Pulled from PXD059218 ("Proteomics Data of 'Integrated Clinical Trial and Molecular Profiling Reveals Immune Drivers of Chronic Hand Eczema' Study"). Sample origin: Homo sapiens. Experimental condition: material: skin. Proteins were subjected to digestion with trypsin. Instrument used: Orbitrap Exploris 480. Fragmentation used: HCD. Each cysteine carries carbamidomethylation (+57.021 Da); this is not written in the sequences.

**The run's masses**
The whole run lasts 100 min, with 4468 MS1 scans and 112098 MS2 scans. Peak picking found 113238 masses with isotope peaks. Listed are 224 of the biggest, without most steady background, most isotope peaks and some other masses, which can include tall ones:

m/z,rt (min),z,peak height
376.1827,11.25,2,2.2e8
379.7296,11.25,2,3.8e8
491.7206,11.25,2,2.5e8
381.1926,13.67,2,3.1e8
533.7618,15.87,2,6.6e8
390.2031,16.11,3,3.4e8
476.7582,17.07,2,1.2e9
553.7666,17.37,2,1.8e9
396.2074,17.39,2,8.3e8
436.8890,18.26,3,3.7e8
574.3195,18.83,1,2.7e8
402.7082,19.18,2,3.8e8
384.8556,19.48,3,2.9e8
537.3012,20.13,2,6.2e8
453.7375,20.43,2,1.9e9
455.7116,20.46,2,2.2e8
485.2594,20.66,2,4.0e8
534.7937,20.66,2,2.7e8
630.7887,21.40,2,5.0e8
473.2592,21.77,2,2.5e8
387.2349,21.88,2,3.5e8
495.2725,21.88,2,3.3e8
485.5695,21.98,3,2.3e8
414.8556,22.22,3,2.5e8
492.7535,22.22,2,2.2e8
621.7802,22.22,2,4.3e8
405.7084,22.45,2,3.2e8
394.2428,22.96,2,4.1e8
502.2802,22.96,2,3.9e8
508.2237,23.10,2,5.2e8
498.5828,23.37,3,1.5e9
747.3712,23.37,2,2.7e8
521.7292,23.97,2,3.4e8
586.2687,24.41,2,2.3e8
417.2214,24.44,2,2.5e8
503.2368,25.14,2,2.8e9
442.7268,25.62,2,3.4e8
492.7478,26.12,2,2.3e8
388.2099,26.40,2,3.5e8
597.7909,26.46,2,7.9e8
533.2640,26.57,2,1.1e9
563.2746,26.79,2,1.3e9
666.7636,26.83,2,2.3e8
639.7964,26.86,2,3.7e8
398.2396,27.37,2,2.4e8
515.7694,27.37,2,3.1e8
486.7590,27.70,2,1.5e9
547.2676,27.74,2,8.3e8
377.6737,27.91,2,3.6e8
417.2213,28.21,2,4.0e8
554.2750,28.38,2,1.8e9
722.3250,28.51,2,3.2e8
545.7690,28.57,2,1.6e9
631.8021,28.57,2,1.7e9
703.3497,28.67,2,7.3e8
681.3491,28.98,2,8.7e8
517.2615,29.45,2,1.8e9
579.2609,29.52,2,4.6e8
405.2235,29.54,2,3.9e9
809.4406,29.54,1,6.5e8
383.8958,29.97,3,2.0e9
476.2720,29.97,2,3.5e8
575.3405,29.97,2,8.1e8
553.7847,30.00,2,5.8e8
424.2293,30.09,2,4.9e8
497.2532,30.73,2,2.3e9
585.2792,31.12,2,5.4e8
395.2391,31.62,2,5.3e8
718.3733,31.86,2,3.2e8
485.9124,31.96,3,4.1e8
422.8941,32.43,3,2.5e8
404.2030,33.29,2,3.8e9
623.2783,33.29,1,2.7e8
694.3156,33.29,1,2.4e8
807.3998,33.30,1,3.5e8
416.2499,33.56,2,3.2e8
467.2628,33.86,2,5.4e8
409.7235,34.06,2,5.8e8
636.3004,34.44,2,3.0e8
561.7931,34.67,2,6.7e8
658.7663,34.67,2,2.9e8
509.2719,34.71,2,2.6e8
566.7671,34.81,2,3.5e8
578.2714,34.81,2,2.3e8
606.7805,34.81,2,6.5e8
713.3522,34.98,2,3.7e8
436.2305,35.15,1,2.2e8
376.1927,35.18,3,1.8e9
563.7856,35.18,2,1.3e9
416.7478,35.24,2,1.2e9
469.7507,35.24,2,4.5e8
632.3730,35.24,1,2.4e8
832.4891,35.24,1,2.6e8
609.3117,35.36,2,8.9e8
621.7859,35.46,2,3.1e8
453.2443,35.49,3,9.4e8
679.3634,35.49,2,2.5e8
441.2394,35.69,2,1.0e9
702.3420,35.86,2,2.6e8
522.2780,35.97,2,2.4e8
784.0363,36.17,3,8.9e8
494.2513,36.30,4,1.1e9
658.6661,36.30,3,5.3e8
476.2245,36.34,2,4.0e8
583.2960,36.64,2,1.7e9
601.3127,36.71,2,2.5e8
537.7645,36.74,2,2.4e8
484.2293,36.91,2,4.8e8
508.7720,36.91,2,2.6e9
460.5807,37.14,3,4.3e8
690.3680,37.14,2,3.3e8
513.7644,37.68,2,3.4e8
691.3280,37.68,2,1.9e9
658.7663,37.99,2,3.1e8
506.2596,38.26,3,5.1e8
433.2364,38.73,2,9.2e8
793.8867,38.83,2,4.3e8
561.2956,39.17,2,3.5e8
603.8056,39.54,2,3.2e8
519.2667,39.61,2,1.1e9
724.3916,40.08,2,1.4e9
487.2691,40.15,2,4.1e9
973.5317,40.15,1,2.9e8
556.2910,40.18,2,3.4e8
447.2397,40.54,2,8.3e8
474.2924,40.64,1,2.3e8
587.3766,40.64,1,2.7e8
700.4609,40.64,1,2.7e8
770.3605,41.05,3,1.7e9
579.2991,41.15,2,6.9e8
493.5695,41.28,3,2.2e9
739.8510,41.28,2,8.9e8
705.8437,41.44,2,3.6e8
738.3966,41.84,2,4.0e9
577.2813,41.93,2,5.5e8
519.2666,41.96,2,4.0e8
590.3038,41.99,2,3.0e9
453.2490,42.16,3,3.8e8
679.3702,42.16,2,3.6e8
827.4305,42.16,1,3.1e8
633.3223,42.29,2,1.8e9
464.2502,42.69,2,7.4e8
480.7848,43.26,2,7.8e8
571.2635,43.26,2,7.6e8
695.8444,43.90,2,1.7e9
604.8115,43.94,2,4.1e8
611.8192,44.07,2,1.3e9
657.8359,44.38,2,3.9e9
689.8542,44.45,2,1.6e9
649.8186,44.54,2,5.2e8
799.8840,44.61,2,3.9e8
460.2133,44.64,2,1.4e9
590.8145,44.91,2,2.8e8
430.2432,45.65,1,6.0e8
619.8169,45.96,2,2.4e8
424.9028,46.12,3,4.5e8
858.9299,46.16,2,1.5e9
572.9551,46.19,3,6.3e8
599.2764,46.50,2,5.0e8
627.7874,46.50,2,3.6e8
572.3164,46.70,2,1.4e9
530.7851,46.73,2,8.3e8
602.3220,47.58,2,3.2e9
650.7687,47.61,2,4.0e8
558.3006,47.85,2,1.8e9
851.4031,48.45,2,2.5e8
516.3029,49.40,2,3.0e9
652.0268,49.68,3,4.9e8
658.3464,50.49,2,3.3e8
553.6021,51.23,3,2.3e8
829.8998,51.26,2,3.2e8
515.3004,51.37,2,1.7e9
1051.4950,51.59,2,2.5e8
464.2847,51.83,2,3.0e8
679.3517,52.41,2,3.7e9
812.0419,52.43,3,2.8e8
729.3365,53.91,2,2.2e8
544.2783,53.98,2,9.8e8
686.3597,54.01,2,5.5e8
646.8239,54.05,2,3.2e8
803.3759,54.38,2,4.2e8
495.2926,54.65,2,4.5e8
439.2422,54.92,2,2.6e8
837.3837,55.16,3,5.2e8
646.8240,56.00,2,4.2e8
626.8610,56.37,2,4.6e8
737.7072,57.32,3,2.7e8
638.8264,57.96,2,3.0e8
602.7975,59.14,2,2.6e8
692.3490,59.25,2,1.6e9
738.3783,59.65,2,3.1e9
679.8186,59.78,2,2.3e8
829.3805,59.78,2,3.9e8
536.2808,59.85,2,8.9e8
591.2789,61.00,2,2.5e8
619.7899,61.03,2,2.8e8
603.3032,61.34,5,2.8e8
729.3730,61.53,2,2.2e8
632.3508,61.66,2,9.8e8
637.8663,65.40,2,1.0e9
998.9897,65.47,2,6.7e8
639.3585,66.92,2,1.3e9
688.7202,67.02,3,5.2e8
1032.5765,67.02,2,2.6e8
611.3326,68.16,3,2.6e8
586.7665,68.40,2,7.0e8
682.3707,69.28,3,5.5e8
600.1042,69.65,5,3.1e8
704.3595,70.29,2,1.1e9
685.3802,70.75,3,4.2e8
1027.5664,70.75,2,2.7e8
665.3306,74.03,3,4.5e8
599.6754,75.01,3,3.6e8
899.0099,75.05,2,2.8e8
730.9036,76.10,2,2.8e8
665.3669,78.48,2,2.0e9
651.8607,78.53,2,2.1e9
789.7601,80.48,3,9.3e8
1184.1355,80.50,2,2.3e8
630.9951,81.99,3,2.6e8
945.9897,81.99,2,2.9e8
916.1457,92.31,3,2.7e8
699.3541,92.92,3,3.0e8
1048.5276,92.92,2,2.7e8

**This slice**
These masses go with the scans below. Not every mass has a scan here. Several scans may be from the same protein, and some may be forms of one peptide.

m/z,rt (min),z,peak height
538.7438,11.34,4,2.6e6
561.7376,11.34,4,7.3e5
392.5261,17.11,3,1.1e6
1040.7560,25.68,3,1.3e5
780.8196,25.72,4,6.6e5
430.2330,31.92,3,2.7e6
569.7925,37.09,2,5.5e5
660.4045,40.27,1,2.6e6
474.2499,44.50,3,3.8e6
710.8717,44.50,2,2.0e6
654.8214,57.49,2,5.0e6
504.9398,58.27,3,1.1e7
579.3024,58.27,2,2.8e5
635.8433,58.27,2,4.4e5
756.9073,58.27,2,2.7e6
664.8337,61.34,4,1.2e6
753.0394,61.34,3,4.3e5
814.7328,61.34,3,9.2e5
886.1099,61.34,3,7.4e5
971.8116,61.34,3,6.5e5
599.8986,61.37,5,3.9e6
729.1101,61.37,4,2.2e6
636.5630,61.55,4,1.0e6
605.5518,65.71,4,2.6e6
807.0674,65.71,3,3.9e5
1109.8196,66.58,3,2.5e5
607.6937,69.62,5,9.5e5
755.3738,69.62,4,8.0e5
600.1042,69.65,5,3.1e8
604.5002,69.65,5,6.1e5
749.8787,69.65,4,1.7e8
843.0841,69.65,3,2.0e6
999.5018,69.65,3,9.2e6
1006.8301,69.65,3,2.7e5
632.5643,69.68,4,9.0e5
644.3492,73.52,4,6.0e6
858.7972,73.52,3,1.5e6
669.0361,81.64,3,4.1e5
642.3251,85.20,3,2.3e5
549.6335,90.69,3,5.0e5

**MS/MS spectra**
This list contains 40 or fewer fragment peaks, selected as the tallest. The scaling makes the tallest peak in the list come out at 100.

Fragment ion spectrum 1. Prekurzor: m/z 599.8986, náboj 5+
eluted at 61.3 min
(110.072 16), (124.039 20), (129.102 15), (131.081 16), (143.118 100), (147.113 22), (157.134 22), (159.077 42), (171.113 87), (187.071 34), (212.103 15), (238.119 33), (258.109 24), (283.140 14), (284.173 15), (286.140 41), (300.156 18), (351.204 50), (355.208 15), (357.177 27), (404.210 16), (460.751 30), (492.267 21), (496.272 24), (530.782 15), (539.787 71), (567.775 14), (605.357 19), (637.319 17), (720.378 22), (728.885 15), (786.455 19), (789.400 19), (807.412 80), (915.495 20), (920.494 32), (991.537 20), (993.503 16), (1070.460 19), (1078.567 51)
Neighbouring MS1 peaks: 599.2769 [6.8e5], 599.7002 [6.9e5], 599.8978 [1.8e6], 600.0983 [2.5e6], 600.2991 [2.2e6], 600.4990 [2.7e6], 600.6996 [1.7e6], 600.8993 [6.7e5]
Fragment annotation: 147.113 (y1 +K), 284.173 (y2 +H), 355.208 (y3 +A), 492.267 (y4 +H), 605.357 (y5 +L), 720.378 (y6 +D), 807.412 (y7 +S), 404.210 (y7++), 920.494 (y8 +L), 460.751 (y8++), 991.537 (y9 +A), 496.272 (y9++), 1078.567 (y10 +S), 539.787 (y10++), 728.885 (y14++), 171.113 (b2 +VA), 286.140 (b3 +D), 357.177 (b4 +A), 129.102 (y1-H2O), 789.400 (y7-H2O), 530.782 (y10-H2O++), 143.118 (a2), 131.081 (int(SA-CO)), 159.077 (int(SA)), 187.071 (int(AD)), 258.109 (int(ADA)), 300.156 (int(DAL)), 110.072 (immonium H)
First choice: VADALTNAVAHVDDM[Oxidation]PN[Ammonia-loss]ALSALSDLHAHK
Confidence: 65%
Source protein: Hemoglobin subunit alpha (HBA1, P69905) (or a close relative), if the peptide is right

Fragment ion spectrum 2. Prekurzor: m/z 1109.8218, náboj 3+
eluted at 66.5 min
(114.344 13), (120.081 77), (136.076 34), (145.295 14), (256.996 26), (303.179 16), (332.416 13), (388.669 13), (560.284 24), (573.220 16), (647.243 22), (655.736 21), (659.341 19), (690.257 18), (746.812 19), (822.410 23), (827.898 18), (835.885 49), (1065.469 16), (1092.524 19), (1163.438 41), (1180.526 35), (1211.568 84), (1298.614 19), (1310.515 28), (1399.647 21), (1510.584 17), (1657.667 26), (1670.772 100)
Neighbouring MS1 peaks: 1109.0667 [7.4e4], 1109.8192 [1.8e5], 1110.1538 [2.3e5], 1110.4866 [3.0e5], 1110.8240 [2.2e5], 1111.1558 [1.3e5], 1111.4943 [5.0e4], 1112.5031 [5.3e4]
Fragment annotation: 303.179 (y2 +QR), 560.284 (y4 +QE), 659.341 (y5 +V), 822.410 (y6 +Y), 1211.568 (y9 +PYE), 1298.614 (y10 +S), 1399.647 (y11 +T), 1670.772 (y14 +PSS), 835.885 (y14++), 1163.438 (b13), 1310.515 (b14 +F), 1657.667 (b17 +LSF), 573.220 (b13-H2O++), 647.243 (b14-NH3++), 746.812 (b16-H2O++), 120.081 (immonium F), 136.076 (immonium Y)
First choice: GGSNHDGGSSGSYFLSFPSSTSPYEYVQEQR
Confidence: 90%
Source protein: Hornerin (HRNR, Q86YZ3)

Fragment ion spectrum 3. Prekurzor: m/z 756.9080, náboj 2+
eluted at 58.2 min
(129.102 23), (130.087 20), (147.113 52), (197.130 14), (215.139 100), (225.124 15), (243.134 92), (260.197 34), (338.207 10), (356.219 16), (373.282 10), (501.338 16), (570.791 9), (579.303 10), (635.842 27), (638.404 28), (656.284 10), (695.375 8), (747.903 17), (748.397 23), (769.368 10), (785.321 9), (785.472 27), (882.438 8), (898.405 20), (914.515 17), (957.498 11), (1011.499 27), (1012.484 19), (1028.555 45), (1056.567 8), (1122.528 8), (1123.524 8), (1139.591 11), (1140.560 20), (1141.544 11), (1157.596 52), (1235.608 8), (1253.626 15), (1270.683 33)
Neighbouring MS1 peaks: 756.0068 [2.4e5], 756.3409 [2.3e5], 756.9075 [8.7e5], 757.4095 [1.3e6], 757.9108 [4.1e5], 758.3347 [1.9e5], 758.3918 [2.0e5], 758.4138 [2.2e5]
Fragment annotation: 147.113 (y1 +K), 260.197 (y2 +L), 373.282 (y3 +I), 501.338 (y4 +Q), 638.404 (y5 +H), 785.472 (y6 +F), 914.515 (y7 +E), 1028.555 (y8 +N), 1157.596 (y9 +E), 579.303 (y9++), 1270.683 (y10 +L), 635.842 (y10++), 243.134 (b2 +EL), 356.219 (b3 +L), 1012.484 (b8), 1253.626 (b10 +QI), 129.102 (y1-H2O), 130.087 (y1-NH3), 1139.591 (y9-H2O), 1140.560 (y9-NH3), 570.791 (y9-NH3++), 225.124 (b2-H2O), 338.207 (b3-H2O), 1122.528 (b9-H2O), 1235.608 (b10-H2O), 215.139 (a2), 747.903 (precursor-H2O++), 748.397 (precursor-NH3++), 1123.524 (b9-H2O iso1)
First choice: ELLENEFHQILK
Confidence: 99%
Source protein: Hornerin (HRNR, Q86YZ3)

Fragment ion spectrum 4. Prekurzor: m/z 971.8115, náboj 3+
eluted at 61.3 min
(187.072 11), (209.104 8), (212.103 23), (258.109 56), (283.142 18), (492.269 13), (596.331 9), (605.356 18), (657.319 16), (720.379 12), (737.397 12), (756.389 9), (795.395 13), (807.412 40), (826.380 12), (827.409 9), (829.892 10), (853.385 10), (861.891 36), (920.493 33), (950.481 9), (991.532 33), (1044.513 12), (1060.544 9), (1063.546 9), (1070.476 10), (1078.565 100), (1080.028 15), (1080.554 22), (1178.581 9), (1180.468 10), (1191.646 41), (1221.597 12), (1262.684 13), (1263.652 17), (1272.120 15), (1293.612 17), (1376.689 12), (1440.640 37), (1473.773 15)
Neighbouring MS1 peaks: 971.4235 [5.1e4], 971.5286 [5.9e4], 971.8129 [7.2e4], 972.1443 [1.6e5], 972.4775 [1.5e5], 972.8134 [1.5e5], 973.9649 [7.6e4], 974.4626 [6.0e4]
Fragment annotation: 492.269 (y4), 605.356 (y5 +L), 720.379 (y6 +D), 807.412 (y7 +S), 920.493 (y8 +L), 991.532 (y9 +A), 1078.565 (y10 +S), 1191.646 (y11 +L), 596.331 (y11++), 1262.684 (y12 +A), 1473.773 (y14 +PN), 737.397 (y14++), 1221.597 (y23++), 1272.120 (y24++ +T), 187.072 (b2 +AD), 258.109 (b3 +A), 657.319 (b7), 756.389 (b8 +V), 1063.546 (b11 +AHV), 1178.581 (b12 +D), 1293.612 (b13 +D), 1440.640 (b14 +M[Oxidation]), 826.380 (b16++ +PN), 861.891 (b17++ +A), 1060.544 (y10-H2O), 853.385 (b17-NH3++), 950.481 (precursor-CH4SO+++), 209.104 (int(AH)), 212.103 (int(PN)), 283.142 (int(PNA))
First choice: ADALTNAVAHVDDM[Oxidation]PNALSALSDLHAHK
Confidence: 99%
Source protein: Hemoglobin subunit alpha (HBA1, P69905) (or a close relative)

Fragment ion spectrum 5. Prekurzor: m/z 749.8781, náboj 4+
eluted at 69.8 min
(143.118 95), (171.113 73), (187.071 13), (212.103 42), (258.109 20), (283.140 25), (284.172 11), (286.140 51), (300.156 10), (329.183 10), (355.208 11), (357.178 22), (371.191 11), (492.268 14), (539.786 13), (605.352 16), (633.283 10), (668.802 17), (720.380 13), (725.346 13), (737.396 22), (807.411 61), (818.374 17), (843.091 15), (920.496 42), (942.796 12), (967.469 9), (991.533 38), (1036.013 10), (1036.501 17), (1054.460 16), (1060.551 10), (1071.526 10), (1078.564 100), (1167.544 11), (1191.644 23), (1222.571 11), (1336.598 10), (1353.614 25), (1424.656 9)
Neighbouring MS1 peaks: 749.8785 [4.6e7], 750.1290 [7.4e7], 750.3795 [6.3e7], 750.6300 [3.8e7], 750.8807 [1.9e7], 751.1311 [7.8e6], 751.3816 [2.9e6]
Relative to scan 4, this peptide measures about 83.07 Da heavier. Shared peaks include scan 4's y5, y6, y7, y8, y9, y10, y11 and y14++.
Fragment annotation: 284.172 (y2 +HK), 355.208 (y3 +A), 492.268 (y4 +H), 605.352 (y5 +L), 720.380 (y6 +D), 807.411 (y7 +S), 920.496 (y8 +L), 991.533 (y9 +A), 1078.564 (y10 +S), 539.786 (y10++), 1191.644 (y11 +L), 737.396 (y14++ +PNA), 967.469 (y18++), 1036.013 (y19++ +H), 1071.526 (y20++ +A), 843.091 (y24+++), 942.796 (y27+++ +DAL), 171.113 (b2 +VA), 286.140 (b3 +D), 357.178 (b4 +A), 1060.551 (y10-H2O), 143.118 (a2), 329.183 (a4), 187.071 (int(AD)), 212.103 (int(PN)), 258.109 (int(ADA)), 283.140 (int(PNA)), 300.156 (int(DAL)), 371.191 (int(ADAL))
First choice: VADALTNAVAHVDDMPNALSALSDLHAHK
Confidence: 99%
Source protein: Hemoglobin subunit alpha (HBA1, P69905) (or a close relative)

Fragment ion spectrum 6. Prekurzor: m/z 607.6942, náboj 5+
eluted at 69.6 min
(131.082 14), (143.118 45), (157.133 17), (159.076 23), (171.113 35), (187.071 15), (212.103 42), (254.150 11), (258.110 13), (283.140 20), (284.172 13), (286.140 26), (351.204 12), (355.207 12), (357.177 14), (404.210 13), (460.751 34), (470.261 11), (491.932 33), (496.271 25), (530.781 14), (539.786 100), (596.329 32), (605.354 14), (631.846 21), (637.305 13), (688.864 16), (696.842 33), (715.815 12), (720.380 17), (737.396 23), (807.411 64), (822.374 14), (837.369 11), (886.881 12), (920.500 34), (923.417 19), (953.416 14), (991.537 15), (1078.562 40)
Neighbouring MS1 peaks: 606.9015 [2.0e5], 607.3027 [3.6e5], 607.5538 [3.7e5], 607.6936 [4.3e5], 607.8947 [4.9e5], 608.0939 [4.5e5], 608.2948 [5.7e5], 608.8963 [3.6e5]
Against scan 5, the neutral mass is about 37.95 Da heavier. Recurring here: scan 5's y5, y6, y7, y8, y9, y10, y10++ and y14++.
Fragment annotation: 284.172 (y2 +HK), 355.207 (y3 +A), 605.354 (y5 +LH), 720.380 (y6 +D), 807.411 (y7 +S), 404.210 (y7++), 920.500 (y8 +L), 460.751 (y8++), 991.537 (y9 +A), 496.271 (y9++), 1078.562 (y10 +S), 539.786 (y10++), 596.329 (y11++ +L), 631.846 (y12++ +A), 688.864 (y13++ +N), 737.396 (y14++ +P), 491.932 (y14+++), 171.113 (b2 +VA), 286.140 (b3 +D), 357.177 (b4 +A), 470.261 (b5 +L), 715.815 (b14++), 886.881 (b17++ +MPN), 530.781 (y10-H2O++), 143.118 (a2), 131.082 (int(SA-CO)), 159.076 (int(SA)), 187.071 (int(AD)), 212.103 (int(PN)), 258.110 (int(ADA)), 283.140 (int(PNA))
First choice: VADALTNAVAHVDDMPNALSALSDLHAHK plus a potassium ion in place of a proton (+37.956 Da), site not determined
Confidence: 90%
Source protein: Hemoglobin subunit alpha (HBA1, P69905) (or a close relative)

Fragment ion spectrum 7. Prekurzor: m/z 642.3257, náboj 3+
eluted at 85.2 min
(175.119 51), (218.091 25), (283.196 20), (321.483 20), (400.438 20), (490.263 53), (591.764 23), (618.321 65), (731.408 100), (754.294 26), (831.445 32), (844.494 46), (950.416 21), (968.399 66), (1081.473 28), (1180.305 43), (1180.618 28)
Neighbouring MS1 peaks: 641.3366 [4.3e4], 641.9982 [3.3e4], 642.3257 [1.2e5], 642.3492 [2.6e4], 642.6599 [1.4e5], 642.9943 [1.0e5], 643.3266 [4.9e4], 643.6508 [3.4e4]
Fragment annotation: 175.119 (y1 +R), 490.263 (y4 +SLD), 618.321 (y5 +Q), 731.408 (y6 +L), 844.494 (y7 +I), 754.294 (b7), 968.399 (b9 +VD), 1081.473 (b10 +I)
First choice: NPNDPDTVDIILQSLDR
Confidence: 90%
Source protein: Hornerin (HRNR, Q86YZ3)

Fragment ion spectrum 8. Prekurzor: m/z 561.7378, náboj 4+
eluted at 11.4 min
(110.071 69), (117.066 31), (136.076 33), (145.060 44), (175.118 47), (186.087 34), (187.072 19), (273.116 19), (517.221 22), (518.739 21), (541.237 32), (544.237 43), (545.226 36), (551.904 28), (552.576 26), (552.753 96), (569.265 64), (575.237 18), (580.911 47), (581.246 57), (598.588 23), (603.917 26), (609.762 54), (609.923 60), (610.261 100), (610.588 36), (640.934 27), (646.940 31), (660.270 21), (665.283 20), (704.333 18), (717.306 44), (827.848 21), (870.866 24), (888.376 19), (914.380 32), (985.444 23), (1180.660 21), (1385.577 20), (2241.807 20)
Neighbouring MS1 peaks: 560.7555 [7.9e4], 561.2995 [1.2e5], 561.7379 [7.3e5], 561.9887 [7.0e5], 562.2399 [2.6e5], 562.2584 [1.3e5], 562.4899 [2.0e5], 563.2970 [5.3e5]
Fragment annotation: 175.118 (y1 +R), 569.265 (y5), 541.237 (y11++), 609.762 (y12++ +H), 717.306 (y14++ +SQ), 551.904 (y16+++ +GY), 870.866 (y17++ +S), 580.911 (y17+++), 914.380 (y18++ +S), 609.923 (y18+++), 145.060 (b2 +SG), 665.283 (y13-NH3++), 117.066 (a2), 186.087 (int(GQ)), 273.116 (int(SGQ)), 110.071 (immonium H), 136.076 (immonium Y), 581.246 (y17+++ iso1), 610.261 (y18+++ iso1)
First choice: SGSGQSSGYSQHGSGSSHSSGYR
Confidence: 90%
Source protein: Hornerin (HRNR, Q86YZ3)

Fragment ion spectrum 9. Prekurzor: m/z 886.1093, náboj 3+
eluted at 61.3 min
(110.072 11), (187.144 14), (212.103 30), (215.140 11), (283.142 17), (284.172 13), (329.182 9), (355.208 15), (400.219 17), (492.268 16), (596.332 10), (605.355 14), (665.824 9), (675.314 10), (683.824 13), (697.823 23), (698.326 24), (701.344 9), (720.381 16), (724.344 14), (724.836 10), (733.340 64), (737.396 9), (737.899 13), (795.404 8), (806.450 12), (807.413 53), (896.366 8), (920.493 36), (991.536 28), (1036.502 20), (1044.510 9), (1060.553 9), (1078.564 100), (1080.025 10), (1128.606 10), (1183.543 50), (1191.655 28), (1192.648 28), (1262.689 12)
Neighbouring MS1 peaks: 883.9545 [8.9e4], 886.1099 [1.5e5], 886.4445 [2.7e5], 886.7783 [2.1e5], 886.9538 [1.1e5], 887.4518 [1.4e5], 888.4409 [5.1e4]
Relative to scan 4, this peptide measures about 257.11 Da lighter. The two peak together, so the shorter may have broken off the longer in the ion source. The peaks in common include scan 4's y7, y8, y9, y10, y11, y11++, y12 and y14++. Moved by the same mass, divided by the ion's charge: scan 4's b7 to 400.219 (b4 here), b11 to 806.450 (b8 here), b13 to 1036.502 (b10 here), b14 to 1183.543 (b11 here), b16++ to 697.823 (b13++ here).
Fragment annotation: 284.172 (y2 +HK), 355.208 (y3 +A), 492.268 (y4 +H), 605.355 (y5 +L), 720.381 (y6 +D), 807.413 (y7 +S), 920.493 (y8 +L), 991.536 (y9 +A), 1078.564 (y10 +S), 1191.655 (y11 +L), 596.332 (y11++), 1262.689 (y12 +A), 737.396 (y14++ +PN), 215.140 (b2 +LT), 329.182 (b3 +N), 400.219 (b4 +A), 806.450 (b8), 1036.502 (b10 +DD), 1183.543 (b11 +M[Oxidation]), 697.823 (b13++ +PN), 733.340 (b14++ +A), 1060.553 (y10-H2O), 724.344 (b14-H2O++), 724.836 (b14-NH3++), 187.144 (a2), 212.103 (int(PN)), 283.142 (int(PNA)), 110.072 (immonium H), 698.326 (b13++ iso1), 737.899 (y14++ iso1), 1192.648 (y11 iso1)
First choice: LTNAVAHVDDM[Oxidation]PNALSALSDLHAHK
Confidence: 99%
Source protein: Hemoglobin subunit alpha (HBA1, P69905) (or a close relative)

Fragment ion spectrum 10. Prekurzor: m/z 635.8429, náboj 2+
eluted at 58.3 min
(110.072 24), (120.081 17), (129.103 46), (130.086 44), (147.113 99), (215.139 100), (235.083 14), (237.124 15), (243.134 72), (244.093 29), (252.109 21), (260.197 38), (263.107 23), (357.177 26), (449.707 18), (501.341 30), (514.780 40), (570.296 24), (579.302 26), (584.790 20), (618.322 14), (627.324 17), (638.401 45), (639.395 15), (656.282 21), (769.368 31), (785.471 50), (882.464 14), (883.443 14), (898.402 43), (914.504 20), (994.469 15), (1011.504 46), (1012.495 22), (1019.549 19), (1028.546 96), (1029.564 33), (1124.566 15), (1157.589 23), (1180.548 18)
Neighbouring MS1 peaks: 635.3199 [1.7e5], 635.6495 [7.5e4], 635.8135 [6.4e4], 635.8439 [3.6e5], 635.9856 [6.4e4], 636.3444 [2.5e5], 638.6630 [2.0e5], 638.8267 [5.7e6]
Compared with scan 3, the neutral mass is about 242.13 Da lighter. The two peak together, so the shorter may have broken off the longer in the ion source. The peaks in common include scan 3's y2, y4, y5, y6, y7, y8, y9 and y9++. Moved by the same mass, divided by the ion's charge: scan 3's b10 to 1011.504 (b8 here), y10++ to 514.780 (y8++ here).
Fragment annotation: 147.113 (y1 +K), 260.197 (y2 +L), 501.341 (y4 +QI), 638.401 (y5 +H), 785.471 (y6 +F), 914.504 (y7 +E), 1028.546 (y8 +N), 514.780 (y8++), 1157.589 (y9 +E), 579.302 (y9++), 243.134 (b2 +LE), 357.177 (b3 +N), 898.402 (b7), 449.707 (b7++), 1011.504 (b8 +I), 1124.566 (b9 +L), 129.103 (y1-H2O), 130.086 (y1-NH3), 570.296 (y9-H2O++), 994.469 (b8-NH3), 215.139 (a2), 627.324 (precursor-NH3++), 244.093 (int(EN)), 110.072 (immonium H), 120.081 (immonium F)
First choice: LENEFHQILK
Confidence: 99%
Source protein: Hornerin (HRNR, Q86YZ3)

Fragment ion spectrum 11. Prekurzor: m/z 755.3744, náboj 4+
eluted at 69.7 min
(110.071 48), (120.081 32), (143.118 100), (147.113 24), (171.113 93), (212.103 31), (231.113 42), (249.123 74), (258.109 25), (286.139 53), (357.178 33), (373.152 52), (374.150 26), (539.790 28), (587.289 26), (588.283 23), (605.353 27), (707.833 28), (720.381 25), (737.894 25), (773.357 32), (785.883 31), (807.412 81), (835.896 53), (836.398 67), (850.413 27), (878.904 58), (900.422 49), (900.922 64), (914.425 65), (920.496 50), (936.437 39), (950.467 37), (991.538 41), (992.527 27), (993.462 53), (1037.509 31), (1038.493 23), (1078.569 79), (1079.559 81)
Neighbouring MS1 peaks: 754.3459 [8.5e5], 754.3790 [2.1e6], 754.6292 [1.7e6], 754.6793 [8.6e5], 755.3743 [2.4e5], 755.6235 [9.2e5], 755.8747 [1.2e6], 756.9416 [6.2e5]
Against scan 5, the neutral mass is about 21.99 Da heavier. The peaks in common include scan 5's b4, y5, y6, y7, y8, y9, y10 and y10++. Shifted by that mass, divided by the ion's charge: scan 5's y24+++ to 850.413.
Fragment annotation: 147.113 (y1 +K), 605.353 (y5), 720.381 (y6 +D), 807.412 (y7 +S), 920.496 (y8 +L), 991.538 (y9 +A), 1078.569 (y10 +S), 539.790 (y10++), 850.413 (y24+++), 171.113 (b2 +VA), 286.139 (b3 +D), 357.178 (b4 +A), 707.833 (b14++), 773.357 (b15++ +M), 878.904 (b17++ +PN), 914.425 (b18++ +A), 1038.493 (y19-NH3++), 143.118 (a2), 212.103 (int(PN)), 258.109 (int(ADA)), 110.071 (immonium H)
First choice: VADALTNAVAHVDDMPNALSALSDLHAHK and a sodium ion in place of a proton (+21.982 Da), position not fixed by the fragments
Confidence: 90%
Source protein: Hemoglobin subunit alpha (HBA1, P69905) (or a close relative)

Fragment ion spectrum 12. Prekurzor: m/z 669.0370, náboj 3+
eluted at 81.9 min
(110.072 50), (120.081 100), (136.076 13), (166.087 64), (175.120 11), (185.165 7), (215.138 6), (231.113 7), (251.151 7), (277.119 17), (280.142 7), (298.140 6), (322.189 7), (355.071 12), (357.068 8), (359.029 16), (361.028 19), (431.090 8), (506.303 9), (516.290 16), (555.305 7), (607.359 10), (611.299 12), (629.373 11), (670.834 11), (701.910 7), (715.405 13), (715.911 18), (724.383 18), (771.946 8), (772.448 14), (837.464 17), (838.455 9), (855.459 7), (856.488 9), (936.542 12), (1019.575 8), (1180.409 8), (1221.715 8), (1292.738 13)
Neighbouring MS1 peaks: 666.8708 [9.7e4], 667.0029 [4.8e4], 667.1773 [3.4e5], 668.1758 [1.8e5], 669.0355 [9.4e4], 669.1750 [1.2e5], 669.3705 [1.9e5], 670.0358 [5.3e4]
Fragment annotation: 166.087 (y1 +F), 611.299 (b5), 724.383 (b6 +L), 837.464 (b7 +L), 936.542 (b8 +V), 1221.715 (b11 +TLA), 1292.738 (b12 +A), 715.405 (b13++ +H), 771.946 (b14++ +L), 277.119 (y2-H2O), 1019.575 (b9-H2O), 215.138 (int(TL)), 251.151 (int(HL)), 280.142 (int(AAH)), 298.140 (int(PAE)), 322.189 (int(AHL)), 110.072 (immonium H), 120.081 (immonium F), 715.911 (b13++ iso1), 772.448 (b14++ iso1)
First choice: LLSHCLLVTLAAHLPAEF
Confidence: 99%
Source protein: Hemoglobin subunit alpha (HBA1, P69905) (or a close relative)

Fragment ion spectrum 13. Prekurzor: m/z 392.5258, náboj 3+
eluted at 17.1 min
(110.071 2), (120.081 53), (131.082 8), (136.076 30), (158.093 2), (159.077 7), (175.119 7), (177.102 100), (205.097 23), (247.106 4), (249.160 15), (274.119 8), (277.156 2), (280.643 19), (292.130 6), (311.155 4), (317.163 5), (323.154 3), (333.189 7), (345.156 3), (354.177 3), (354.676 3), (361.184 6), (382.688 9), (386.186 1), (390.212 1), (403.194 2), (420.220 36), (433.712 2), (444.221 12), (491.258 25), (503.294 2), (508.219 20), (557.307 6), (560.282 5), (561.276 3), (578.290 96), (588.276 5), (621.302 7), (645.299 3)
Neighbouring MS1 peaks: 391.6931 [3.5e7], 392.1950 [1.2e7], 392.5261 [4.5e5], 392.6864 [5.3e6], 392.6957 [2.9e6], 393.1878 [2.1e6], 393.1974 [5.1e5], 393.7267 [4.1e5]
Fragment annotation: 175.119 (y1 +R), 390.212 (y3 +NT), 503.294 (y4 +L), 292.130 (b2 +QY), 158.093 (y1-NH3), 433.712 (y7-NH3++), 274.119 (b2-H2O), 386.186 (precursor-H2O+++), 110.071 (immonium H), 136.076 (immonium Y)
First choice: QYQDHLNTR picked at isotope +1
Confidence: 20%
Next best: GFT[Dehydrated]GKDGAMGPR [10%]; GFTGKD[Dehydrated]GAMGPR [10%]
Source protein: Spectrin beta chain, erythrocytic (SPTB, P11277), if the peptide is right

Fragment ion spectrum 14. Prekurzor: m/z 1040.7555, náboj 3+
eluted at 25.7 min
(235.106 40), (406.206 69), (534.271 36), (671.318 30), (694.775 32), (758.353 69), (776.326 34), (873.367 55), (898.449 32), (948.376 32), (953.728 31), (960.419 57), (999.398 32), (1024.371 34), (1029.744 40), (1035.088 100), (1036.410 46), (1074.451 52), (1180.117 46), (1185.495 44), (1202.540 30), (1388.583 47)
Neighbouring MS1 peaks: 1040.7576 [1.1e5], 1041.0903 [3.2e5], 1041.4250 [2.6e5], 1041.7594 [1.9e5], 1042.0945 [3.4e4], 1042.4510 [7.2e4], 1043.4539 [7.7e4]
Fragment annotation: 406.206 (y4), 534.271 (y5 +Q), 671.318 (y6 +H), 758.353 (y7 +S), 873.367 (y8 +D), 960.419 (y9 +S), 1074.451 (y10 +N), 1388.583 (y13 +GEQ), 776.326 (y14++ +Y), 999.398 (y19++), 1036.410 (b9), 1185.495 (y11-NH3), 235.106 (a2), 1035.088 (precursor-NH3+++)
First choice: DFSGQHNSYSGQSSSYGEQNSDSHQSSGR
Confidence: 90%
Source protein: Hornerin (HRNR, Q86YZ3)

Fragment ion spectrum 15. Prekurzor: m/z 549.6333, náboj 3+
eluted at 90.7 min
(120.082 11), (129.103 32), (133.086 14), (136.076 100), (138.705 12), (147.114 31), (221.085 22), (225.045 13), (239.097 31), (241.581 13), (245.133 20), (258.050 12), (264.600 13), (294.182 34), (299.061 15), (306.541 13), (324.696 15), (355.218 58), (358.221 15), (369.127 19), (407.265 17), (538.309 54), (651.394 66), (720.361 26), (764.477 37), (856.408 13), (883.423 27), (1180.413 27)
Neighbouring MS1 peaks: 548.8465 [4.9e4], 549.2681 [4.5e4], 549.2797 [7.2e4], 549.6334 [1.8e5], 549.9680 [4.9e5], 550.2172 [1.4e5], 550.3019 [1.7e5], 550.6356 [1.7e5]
Fragment annotation: 147.114 (y1 +K), 294.182 (y2 +F), 407.265 (y3 +I), 538.309 (y4 +M), 651.394 (y5 +L), 764.477 (y6 +L), 720.361 (b6), 883.423 (b7 +Y), 129.103 (y1-H2O), 245.133 (int(LM)), 120.082 (immonium F), 136.076 (immonium Y)
First choice: KVDFTEYLLMIFK
Confidence: 99%
Source protein: Hornerin (HRNR, Q86YZ3)

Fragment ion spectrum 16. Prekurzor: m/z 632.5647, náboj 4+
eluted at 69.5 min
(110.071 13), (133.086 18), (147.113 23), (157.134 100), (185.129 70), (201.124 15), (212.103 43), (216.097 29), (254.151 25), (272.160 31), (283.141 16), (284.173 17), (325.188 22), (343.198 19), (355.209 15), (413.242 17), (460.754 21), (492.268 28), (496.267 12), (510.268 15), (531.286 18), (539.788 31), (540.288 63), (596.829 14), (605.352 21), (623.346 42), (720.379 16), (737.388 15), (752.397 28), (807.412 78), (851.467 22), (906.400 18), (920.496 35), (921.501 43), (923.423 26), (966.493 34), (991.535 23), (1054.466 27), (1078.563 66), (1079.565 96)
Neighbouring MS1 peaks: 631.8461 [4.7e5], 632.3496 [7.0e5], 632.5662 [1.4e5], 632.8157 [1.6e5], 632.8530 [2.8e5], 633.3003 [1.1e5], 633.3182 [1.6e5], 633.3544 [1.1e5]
Relative to scan 5, the neutral mass is about 469.25 Da lighter. The peaks in common include that scan's y5, y6, y7, y8, y9, y10, y10++ and y14++.
Fragment annotation: 147.113 (y1 +K), 284.173 (y2 +H), 355.209 (y3 +A), 492.268 (y4 +H), 605.352 (y5 +L), 720.379 (y6 +D), 807.412 (y7 +S), 920.496 (y8 +L), 460.754 (y8++), 991.535 (y9 +A), 496.267 (y9++), 1078.563 (y10 +S), 539.788 (y10++), 737.388 (y14++), 216.097 (b2 +TN), 923.423 (b9), 1054.466 (b10 +M), 906.400 (b9-NH3), 157.134 (int(AL-CO)), 185.129 (int(AL)), 201.124 (int(LS)), 212.103 (int(PN)), 254.151 (int(ALS-H2O)), 272.160 (int(ALS)), 283.141 (int(PNA)), 343.198 (int(ALSA)), 110.071 (immonium H)
First choice: TNAVAHVDDMPNALSALSDLHAHK
Confidence: 99%
Source protein: Hemoglobin subunit alpha (HBA1, P69905) (or a close relative)

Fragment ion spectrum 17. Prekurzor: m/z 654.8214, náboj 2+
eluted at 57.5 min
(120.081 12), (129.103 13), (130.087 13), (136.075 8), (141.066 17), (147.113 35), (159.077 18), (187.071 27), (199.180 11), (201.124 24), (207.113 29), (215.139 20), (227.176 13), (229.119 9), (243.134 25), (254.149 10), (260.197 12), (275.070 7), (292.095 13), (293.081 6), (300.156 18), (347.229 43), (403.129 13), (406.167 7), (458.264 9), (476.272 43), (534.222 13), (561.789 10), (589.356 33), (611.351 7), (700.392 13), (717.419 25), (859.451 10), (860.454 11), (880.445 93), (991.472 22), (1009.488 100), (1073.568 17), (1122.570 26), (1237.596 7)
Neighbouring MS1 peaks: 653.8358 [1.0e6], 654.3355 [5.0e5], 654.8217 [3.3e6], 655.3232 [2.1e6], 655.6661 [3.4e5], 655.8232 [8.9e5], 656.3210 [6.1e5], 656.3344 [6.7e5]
Fragment annotation: 147.113 (y1 +K), 260.197 (y2 +L), 347.229 (y3 +S), 476.272 (y4 +E), 589.356 (y5 +I), 717.419 (y6 +Q), 129.103 (y1-H2O), 130.087 (y1-NH3), 458.264 (y4-H2O), 700.392 (y6-NH3)
First choice: M[Oxidation]DLESQIESLK
Confidence: 99%
Source protein: Phakinin (BFSP2, Q13515)

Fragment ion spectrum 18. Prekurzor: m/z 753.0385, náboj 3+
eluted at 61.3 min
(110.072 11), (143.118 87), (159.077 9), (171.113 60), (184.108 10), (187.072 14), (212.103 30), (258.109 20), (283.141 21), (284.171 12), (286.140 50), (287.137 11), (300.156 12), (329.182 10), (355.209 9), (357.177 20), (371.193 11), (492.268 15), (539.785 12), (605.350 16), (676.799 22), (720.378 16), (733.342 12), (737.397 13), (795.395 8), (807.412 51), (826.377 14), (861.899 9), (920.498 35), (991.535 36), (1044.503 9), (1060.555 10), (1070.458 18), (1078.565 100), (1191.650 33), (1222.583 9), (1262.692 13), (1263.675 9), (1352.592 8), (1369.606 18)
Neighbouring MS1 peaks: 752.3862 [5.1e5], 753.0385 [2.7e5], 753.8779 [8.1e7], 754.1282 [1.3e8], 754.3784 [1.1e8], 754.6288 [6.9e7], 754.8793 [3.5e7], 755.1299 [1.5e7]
Relative to scan 9, the neutral mass is about 399.21 Da lighter. The two peak together, so the shorter may have broken off the longer in the ion source. Recurring here: that scan's y6, y7, y8, y9, y10, y11, y12 and y14++.
Fragment annotation: 284.171 (y2 +HK), 355.209 (y3 +A), 492.268 (y4 +H), 605.350 (y5 +L), 720.378 (y6 +D), 807.412 (y7 +S), 920.498 (y8 +L), 991.535 (y9 +A), 1078.565 (y10 +S), 539.785 (y10++), 1191.650 (y11 +L), 1262.692 (y12 +A), 737.397 (y14++ +PN), 171.113 (b2 +VA), 1060.555 (y10-H2O), 143.118 (a2), 159.077 (int(SA)), 184.108 (int(PN-CO)), 212.103 (int(PN)), 283.141 (int(PNA)), 110.072 (immonium H)
First choice: VAHVDDM[Oxidation]PNALSALSDLHAHK
Confidence: 95%
Source protein: Hemoglobin subunit alpha (HBA1, P69905) (or a close relative)

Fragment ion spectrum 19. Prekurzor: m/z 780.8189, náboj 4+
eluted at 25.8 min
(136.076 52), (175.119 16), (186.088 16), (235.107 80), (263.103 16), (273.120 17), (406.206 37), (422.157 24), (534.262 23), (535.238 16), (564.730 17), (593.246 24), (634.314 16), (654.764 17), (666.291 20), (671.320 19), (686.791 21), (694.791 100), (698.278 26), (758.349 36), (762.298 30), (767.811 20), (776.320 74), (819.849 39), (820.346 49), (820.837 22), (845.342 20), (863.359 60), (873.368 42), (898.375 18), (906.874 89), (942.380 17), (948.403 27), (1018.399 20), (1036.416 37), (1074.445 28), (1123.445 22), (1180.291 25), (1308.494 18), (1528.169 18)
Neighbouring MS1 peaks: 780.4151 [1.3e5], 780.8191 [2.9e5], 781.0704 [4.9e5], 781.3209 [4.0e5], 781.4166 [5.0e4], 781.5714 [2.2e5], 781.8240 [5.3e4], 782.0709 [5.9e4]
The same neutral mass as scan 14, in a different charge state and at about the same time. Shared peaks include that scan's b9, y4, y5, y6, y7, y8, y10 and y14++.
Fragment annotation: 175.119 (y1 +R), 406.206 (y4 +SSG), 534.262 (y5 +Q), 671.320 (y6 +H), 758.349 (y7 +S), 873.368 (y8 +D), 1074.445 (y10 +NS), 666.291 (y12++ +EQ), 694.791 (y13++ +G), 776.320 (y14++ +Y), 819.849 (y15++ +S), 863.359 (y16++ +S), 906.874 (y17++ +S), 263.103 (b2 +DF), 1036.416 (b9), 1123.445 (b10 +S), 654.764 (b12++ +GQ), 698.278 (b13++ +S), 593.246 (y11-NH3++), 767.811 (y14-NH3++), 898.375 (y17-NH3++), 1018.399 (b9-H2O), 235.107 (a2), 186.088 (int(GQ)), 273.120 (int(SGQ)), 136.076 (immonium Y), 820.346 (y15++ iso1)
First choice: DFSGQHNSYSGQSSSYGEQNSDSHQSSGR
Confidence: 99%
Source protein: Hornerin (HRNR, Q86YZ3)

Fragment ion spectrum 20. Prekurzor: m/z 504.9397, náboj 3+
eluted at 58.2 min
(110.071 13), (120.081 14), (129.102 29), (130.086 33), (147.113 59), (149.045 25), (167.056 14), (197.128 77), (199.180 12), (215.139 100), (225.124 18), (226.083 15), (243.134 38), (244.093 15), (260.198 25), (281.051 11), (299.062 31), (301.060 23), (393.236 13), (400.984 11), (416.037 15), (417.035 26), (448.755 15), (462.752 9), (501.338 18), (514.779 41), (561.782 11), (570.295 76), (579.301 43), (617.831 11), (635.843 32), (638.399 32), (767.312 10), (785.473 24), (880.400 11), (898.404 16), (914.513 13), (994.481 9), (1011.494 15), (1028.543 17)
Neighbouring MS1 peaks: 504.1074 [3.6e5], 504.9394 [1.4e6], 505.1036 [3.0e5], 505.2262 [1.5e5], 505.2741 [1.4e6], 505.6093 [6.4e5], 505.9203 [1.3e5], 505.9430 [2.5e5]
The same neutral mass as scan 3, at another charge and at about the same time. Recurring here: scan 3's y2, y4, y5, y6, y7, y8, y9++ and y10++.
Fragment annotation: 147.113 (y1 +K), 260.198 (y2 +L), 501.338 (y4 +QI), 638.399 (y5 +H), 785.473 (y6 +F), 393.236 (y6++), 914.513 (y7 +E), 1028.543 (y8 +N), 514.779 (y8++), 579.301 (y9++ +E), 635.843 (y10++ +L), 243.134 (b2 +EL), 129.102 (y1-H2O), 130.086 (y1-NH3), 448.755 (y7-H2O++), 570.295 (y9-H2O++), 225.124 (b2-H2O), 215.139 (a2), 226.083 (int(EN-H2O)), 244.093 (int(EN)), 110.071 (immonium H), 120.081 (immonium F)
First choice: ELLENEFHQILK
Confidence: 99%
Source protein: Hornerin (HRNR, Q86YZ3)

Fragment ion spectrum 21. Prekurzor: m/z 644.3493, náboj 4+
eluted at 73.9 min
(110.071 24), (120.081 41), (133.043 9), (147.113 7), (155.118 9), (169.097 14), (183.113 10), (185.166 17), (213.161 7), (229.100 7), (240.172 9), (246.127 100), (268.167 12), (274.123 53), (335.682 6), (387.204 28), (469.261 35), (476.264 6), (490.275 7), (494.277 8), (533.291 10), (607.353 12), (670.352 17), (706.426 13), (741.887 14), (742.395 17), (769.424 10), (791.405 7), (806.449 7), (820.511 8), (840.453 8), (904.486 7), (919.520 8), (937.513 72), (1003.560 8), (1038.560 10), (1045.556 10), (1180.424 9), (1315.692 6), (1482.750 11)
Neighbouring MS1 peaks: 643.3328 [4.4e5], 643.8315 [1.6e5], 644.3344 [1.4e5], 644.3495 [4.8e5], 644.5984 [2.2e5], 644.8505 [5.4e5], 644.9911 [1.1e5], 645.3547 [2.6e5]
Fragment annotation: 147.113 (y1 +K), 533.291 (y5), 670.352 (y6 +H), 335.682 (y6++), 769.424 (y7 +V), 840.453 (y8 +A), 937.513 (y9 +P), 469.261 (y9++), 1038.560 (y10 +T), 1482.750 (y14), 741.887 (y14++), 274.123 (b2 +CL), 387.204 (b3 +L), 490.275 (b9++), 133.043 (a1), 246.127 (a2), 169.097 (int(PA)), 185.166 (int(LV-CO)), 213.161 (int(LV)), 268.167 (int(PAV)), 476.264 (int(PAVHA)), 110.071 (immonium H), 120.081 (immonium F), 742.395 (y14++ iso1)
First choice: CLLVTLAAHLPAEFTPAVHASLDK
Confidence: 90%
Source protein: Hemoglobin subunit alpha (HBA1, P69905) (or a close relative)

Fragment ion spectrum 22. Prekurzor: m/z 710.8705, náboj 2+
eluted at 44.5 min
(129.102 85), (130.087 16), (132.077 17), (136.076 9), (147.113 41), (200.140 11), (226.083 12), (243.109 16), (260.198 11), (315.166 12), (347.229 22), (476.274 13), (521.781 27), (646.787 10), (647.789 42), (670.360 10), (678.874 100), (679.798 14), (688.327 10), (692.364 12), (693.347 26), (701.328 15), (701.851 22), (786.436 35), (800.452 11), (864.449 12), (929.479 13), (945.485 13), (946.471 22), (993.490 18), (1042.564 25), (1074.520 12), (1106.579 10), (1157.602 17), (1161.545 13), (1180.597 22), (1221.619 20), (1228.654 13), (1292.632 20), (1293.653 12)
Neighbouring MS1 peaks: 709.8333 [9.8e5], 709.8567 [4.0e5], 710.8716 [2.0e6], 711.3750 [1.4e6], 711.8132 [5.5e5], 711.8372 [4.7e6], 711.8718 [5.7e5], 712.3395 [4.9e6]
Compared with scan 17, the neutral mass is about 112.10 Da heavier. The peaks in common include that scan's y1, y2, y3 and y4.
Fragment annotation: 147.113 (y1 +K), 260.198 (y2 +L), 347.229 (y3 +S), 476.274 (y4 +E), 1292.632 (y11), 945.485 (b8), 1074.520 (b9 +E), 1161.545 (b10 +S), 129.102 (y1-H2O), 130.087 (y1-NH3), 786.436 (y7-H2O)
First choice: KMDLESQIESLK
Confidence: 90%
Source protein: Phakinin (BFSP2, Q13515)

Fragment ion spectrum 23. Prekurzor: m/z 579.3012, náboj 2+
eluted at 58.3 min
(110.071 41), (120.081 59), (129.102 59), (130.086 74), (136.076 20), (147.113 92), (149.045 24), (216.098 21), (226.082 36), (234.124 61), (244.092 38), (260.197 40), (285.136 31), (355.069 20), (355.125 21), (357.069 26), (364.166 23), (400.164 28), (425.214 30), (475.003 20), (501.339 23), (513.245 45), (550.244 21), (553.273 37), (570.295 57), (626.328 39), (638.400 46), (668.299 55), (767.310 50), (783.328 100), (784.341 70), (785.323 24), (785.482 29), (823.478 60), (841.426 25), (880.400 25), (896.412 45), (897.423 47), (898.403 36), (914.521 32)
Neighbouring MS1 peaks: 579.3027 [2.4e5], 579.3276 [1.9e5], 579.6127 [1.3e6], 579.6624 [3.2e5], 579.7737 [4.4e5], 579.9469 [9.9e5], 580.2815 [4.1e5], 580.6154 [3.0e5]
Relative to scan 10, the neutral mass is about 113.08 Da lighter. The two peak together, so the shorter may have broken off the longer in the ion source. Recurring here: scan 10's y1, y2, y4, y5, y6 and y7. Shifted by that mass: scan 10's b3 to 244.092 (b2 here), b7 to 785.323 (b6 here), b8 to 898.403 (b7 here).
Fragment annotation: 147.113 (y1 +K), 260.197 (y2 +L), 501.339 (y4 +QI), 638.400 (y5 +H), 785.482 (y6 +F), 914.521 (y7 +E), 244.092 (b2 +EN), 785.323 (b6), 898.403 (b7 +I), 129.102 (y1-H2O), 130.086 (y1-NH3), 226.082 (b2-H2O), 355.125 (b3-H2O), 767.310 (b6-H2O), 880.400 (b7-H2O), 216.098 (a2), 570.295 (precursor-H2O++), 285.136 (int(FH)), 110.071 (immonium H), 120.081 (immonium F)
First choice: ENEFHQILK
Confidence: 99%
Source protein: Hornerin (HRNR, Q86YZ3)

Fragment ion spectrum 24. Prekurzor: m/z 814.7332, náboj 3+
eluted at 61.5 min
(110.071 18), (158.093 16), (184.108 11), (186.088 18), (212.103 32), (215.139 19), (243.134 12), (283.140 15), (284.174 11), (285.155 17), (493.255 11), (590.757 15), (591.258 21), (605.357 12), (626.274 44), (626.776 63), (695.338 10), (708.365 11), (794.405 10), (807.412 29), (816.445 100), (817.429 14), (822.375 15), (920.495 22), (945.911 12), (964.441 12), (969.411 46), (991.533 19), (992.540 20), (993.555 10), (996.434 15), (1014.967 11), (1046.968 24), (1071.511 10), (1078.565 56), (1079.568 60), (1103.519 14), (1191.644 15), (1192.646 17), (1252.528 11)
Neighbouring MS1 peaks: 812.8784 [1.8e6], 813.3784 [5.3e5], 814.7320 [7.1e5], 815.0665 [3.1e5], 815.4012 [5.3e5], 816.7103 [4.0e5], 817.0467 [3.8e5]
Compared with scan 18, this peptide measures about 185.08 Da heavier. The two peak together, so the shorter may have broken off the longer in the ion source. The peaks in common include that scan's y2, y5, y7, y8, y9, y10 and y11.
Fragment annotation: 284.174 (y2 +HK), 605.357 (y5 +LHA), 807.412 (y7 +SD), 920.495 (y8 +L), 991.533 (y9 +A), 1078.565 (y10 +S), 1191.644 (y11 +L), 186.088 (b2 +NA), 285.155 (b3 +V), 493.255 (b5 +AH), 822.375 (b8 +VDD), 969.411 (b9 +M[Oxidation]), 590.757 (b11++ +PN), 626.274 (b12++ +A), 1071.511 (b21-NH3++), 158.093 (a2), 184.108 (int(PN-CO)), 212.103 (int(PN)), 283.140 (int(PNA)), 110.071 (immonium H), 591.258 (b11++ iso1), 626.776 (b12++ iso1), 992.540 (y9 iso1), 1079.568 (y10 iso1), 1192.646 (y11 iso1)
First choice: NAVAHVDDM[Oxidation]PNALSALSDLHAHK
Confidence: 98%
Source protein: Hemoglobin subunit alpha (HBA1, P69905) (or a close relative)

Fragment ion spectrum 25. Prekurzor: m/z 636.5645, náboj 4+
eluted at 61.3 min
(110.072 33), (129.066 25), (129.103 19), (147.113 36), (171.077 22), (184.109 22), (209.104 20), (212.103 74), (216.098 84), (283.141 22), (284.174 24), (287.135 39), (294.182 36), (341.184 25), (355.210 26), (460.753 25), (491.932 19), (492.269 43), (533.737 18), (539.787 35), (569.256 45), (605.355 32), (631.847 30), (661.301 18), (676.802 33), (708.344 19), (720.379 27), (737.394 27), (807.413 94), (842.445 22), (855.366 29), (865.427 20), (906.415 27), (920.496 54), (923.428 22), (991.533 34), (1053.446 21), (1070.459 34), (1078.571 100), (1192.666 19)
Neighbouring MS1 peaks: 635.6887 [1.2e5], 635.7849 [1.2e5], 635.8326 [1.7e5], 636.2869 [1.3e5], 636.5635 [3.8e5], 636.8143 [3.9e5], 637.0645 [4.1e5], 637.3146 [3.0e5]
Compared with scan 16, this peptide measures about 16.00 Da heavier. Shared peaks include scan 16's y6, y7, y8, y8++, y9, y10, y10++ and y14++. Shifted by that mass: scan 16's b10 to 1070.459.
Fragment annotation: 147.113 (y1 +K), 284.174 (y2 +H), 355.210 (y3 +A), 492.269 (y4 +H), 605.355 (y5 +L), 720.379 (y6 +D), 807.413 (y7 +S), 920.496 (y8 +L), 460.753 (y8++), 991.533 (y9 +A), 1078.571 (y10 +S), 539.787 (y10++), 631.847 (y12++ +AL), 737.394 (y14++ +PN), 491.932 (y14+++), 216.098 (b2 +TN), 287.135 (b3 +A), 923.428 (b9), 1070.459 (b10 +M[Oxidation]), 676.802 (b13++ +PNA), 129.103 (y1-H2O), 184.109 (int(PN-CO)), 209.104 (int(AH)), 212.103 (int(PN)), 283.141 (int(PNA)), 110.072 (immonium H)
First choice: TNAVAHVDDM[Oxidation]PNALSALSDLHAHK
Confidence: 99%
Source protein: Hemoglobin subunit alpha (HBA1, P69905) (or a close relative)

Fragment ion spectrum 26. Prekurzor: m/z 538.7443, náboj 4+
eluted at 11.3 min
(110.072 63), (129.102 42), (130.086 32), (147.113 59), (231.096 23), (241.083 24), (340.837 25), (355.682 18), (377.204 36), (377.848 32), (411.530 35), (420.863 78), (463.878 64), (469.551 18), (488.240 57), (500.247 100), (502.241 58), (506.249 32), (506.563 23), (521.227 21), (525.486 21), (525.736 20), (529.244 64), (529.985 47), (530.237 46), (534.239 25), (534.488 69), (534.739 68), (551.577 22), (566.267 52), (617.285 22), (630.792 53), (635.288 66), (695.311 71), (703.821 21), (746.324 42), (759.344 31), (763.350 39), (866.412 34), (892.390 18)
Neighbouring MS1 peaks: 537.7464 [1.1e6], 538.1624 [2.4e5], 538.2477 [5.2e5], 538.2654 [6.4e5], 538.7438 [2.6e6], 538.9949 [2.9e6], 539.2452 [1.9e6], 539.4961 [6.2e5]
Fragment annotation: 147.113 (y1 +K), 377.204 (y3 +TE), 506.249 (y4 +E), 635.288 (y5 +E), 763.350 (y6 +Q), 892.390 (y7 +E), 551.577 (y13+++), 500.247 (b4), 866.412 (b7 +THQ), 502.241 (b8++ +H), 566.267 (b9++ +Q), 377.848 (b9+++), 630.792 (b10++ +E), 420.863 (b10+++), 695.311 (b11++ +E), 463.878 (b11+++), 759.344 (b12++ +Q), 506.563 (b12+++), 129.102 (y1-H2O), 130.086 (y1-NH3), 488.240 (y4-H2O), 617.285 (y5-H2O), 746.324 (y6-NH3), 534.239 (precursor-H2O++++), 534.488 (precursor-NH3++++), 231.096 (int(ET)), 110.072 (immonium H), 534.739 (precursor-NH3++++ iso1)
First choice: LRDDTHQHQEEQEETEK
Confidence: 99%
Source protein: Hornerin (HRNR, Q86YZ3)

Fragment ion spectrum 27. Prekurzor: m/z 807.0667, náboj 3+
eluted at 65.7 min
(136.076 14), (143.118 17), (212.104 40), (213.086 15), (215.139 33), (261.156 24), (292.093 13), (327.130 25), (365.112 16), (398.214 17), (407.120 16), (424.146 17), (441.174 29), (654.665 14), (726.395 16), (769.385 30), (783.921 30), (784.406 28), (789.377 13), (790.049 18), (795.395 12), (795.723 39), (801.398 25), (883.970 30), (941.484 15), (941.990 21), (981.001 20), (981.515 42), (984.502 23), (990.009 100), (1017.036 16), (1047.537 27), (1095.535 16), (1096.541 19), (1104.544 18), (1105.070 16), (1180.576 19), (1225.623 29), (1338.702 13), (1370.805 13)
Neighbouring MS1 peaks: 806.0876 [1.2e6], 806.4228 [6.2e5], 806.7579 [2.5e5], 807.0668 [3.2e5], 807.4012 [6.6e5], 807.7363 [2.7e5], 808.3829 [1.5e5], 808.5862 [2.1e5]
Compared with scan 7, this peptide measures about 494.22 Da heavier. Moved by the same mass: that scan's y4 to 984.502 (y8 here), y6 to 1225.623 (y10 here), y7 to 1338.702 (y11 here).
Fragment annotation: 261.156 (y2 +NK), 398.214 (y3 +H), 984.502 (y8), 1225.623 (y10 +LQ), 1338.702 (y11 +I), 726.395 (y12++ +I), 783.921 (y13++ +D), 883.970 (y15++ +TV), 941.484 (y16++ +D), 990.009 (y17++ +P), 1047.537 (y18++ +D), 1104.544 (y19++ +N), 212.104 (b2 +NP), 441.174 (b4 +ND), 1095.535 (y9-NH3), 981.001 (y17-H2O++), 981.515 (y17-NH3++), 424.146 (b4-NH3), 801.398 (precursor-NH3+++), 213.086 (int(DP)), 327.130 (int(PND)), 941.990 (y16++ iso1), 1096.541 (y9-NH3 iso1)
First choice: NPNDPDTVDIILQSLDRDHNK
Confidence: 99%
Source protein: Hornerin (HRNR, Q86YZ3)

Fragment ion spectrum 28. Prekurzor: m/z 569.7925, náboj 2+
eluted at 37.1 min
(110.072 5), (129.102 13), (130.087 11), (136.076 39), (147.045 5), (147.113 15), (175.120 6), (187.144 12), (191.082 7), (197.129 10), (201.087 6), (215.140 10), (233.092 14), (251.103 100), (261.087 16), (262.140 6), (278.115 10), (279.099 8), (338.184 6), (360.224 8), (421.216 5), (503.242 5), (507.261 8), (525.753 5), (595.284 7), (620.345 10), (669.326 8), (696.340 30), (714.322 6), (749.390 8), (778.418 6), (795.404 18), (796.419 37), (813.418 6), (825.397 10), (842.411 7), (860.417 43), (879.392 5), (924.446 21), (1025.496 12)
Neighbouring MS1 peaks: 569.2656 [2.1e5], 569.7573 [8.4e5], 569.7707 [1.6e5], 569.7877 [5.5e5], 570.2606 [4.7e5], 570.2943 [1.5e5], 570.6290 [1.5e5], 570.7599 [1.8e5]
Fragment annotation: 175.120 (y1 +R), 595.284 (y5), 696.340 (y6 +T), 795.404 (y7 +V), 924.446 (y8 +E), 1025.496 (y9 +T), 215.140 (b2 +IT), 197.129 (b2-H2O), 187.144 (a2)
First choice: ITEVTSEGFR
Confidence: 99%
Source protein: Collagen alpha-1(XII) chain (COL12A1, Q99715)

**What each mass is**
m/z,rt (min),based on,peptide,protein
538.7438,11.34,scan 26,LRDDTHQHQEEQEETEK,HRNR
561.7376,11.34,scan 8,SGSGQSSGYSQHGSGSSHSSGYR,HRNR
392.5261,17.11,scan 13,QYQDHLNTR picked at isotope +1 (only a guess),"SPTB, if the peptide is right"
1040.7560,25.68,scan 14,DFSGQHNSYSGQSSSYGEQNSDSHQSSGR,HRNR
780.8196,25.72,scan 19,DFSGQHNSYSGQSSSYGEQNSDSHQSSGR,HRNR
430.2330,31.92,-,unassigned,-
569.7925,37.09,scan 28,ITEVTSEGFR,COL12A1
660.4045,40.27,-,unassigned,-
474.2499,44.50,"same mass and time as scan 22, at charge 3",KMDLESQIESLK,BFSP2
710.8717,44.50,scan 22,KMDLESQIESLK,BFSP2
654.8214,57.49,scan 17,M[Oxidation]DLESQIESLK,BFSP2
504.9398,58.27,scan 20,ELLENEFHQILK,HRNR
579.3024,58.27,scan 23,ENEFHQILK,HRNR
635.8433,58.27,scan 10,LENEFHQILK,HRNR
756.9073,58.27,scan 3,ELLENEFHQILK,HRNR
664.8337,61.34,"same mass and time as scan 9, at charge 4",LTNAVAHVDDM[Oxidation]PNALSALSDLHAHK,HBA1 (or a close relative)
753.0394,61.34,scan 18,VAHVDDM[Oxidation]PNALSALSDLHAHK,HBA1 (or a close relative)
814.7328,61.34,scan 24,NAVAHVDDM[Oxidation]PNALSALSDLHAHK,HBA1 (or a close relative)
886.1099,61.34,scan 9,LTNAVAHVDDM[Oxidation]PNALSALSDLHAHK,HBA1 (or a close relative)
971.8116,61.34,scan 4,ADALTNAVAHVDDM[Oxidation]PNALSALSDLHAHK,HBA1 (or a close relative)
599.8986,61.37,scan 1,VADALTNAVAHVDDM[Oxidation]PN[Ammonia-loss]ALSALSDLHAHK (uncertain),"HBA1 (or a close relative), if the peptide is right"
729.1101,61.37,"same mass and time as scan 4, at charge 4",ADALTNAVAHVDDM[Oxidation]PNALSALSDLHAHK,HBA1 (or a close relative)
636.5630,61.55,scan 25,TNAVAHVDDM[Oxidation]PNALSALSDLHAHK,HBA1 (or a close relative)
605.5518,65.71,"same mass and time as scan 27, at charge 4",NPNDPDTVDIILQSLDRDHNK,HRNR
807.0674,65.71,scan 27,NPNDPDTVDIILQSLDRDHNK,HRNR
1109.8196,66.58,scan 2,GGSNHDGGSSGSYFLSFPSSTSPYEYVQEQR,HRNR
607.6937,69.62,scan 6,VADALTNAVAHVDDMPNALSALSDLHAHK with a potassium ion in place of a proton (+37.956 Da) (unlocalised),HBA1 (or a close relative)
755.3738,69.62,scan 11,"VADALTNAVAHVDDMPNALSALSDLHAHK and a sodium ion in place of a proton (+21.982 Da), position not fixed by the fragments",HBA1 (or a close relative)
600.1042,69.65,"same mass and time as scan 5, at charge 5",VADALTNAVAHVDDMPNALSALSDLHAHK,HBA1 (or a close relative)
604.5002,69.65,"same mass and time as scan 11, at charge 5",VADALTNAVAHVDDMPNALSALSDLHAHK + a sodium ion in place of a proton (+21.982 Da) (site open),HBA1 (or a close relative)
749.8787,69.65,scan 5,VADALTNAVAHVDDMPNALSALSDLHAHK,HBA1 (or a close relative)
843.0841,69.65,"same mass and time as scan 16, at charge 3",TNAVAHVDDMPNALSALSDLHAHK,HBA1 (or a close relative)
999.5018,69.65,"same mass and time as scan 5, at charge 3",VADALTNAVAHVDDMPNALSALSDLHAHK,HBA1 (or a close relative)
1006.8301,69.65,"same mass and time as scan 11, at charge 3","VADALTNAVAHVDDMPNALSALSDLHAHK, carrying a sodium ion in place of a proton (+21.982 Da) at an undetermined site",HBA1 (or a close relative)
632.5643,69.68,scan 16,TNAVAHVDDMPNALSALSDLHAHK,HBA1 (or a close relative)
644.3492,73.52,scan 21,CLLVTLAAHLPAEFTPAVHASLDK,HBA1 (or a close relative)
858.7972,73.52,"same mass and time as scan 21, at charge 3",CLLVTLAAHLPAEFTPAVHASLDK,HBA1 (or a close relative)
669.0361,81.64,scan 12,LLSHCLLVTLAAHLPAEF,HBA1 (or a close relative)
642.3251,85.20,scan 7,NPNDPDTVDIILQSLDR,HRNR
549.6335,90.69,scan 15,KVDFTEYLLMIFK,HRNR

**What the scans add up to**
- Scans 2, 3, 7, 8, 10, 14, 15, 19, 20, 23, 26 and 27: 10 peptides of Hornerin (HRNR, Q86YZ3). These scans cover residues 35-80, 101-117, 164-192, 705-727 and 2815-2845 of its 2850 residues.
- Scans 4, 5, 6, 9, 11, 12, 16, 18, 21, 24 and 25: 8 peptides of Hemoglobin subunit alpha (HBA1, P69905). These scans cover residues 63-91 and 101-128 of its 142 residues. Scan 1 may belong here too.
- Scans 17 and 22: 2 peptides of Phakinin (BFSP2, Q13515). These scans cover residues 220-231 of its 415 residues.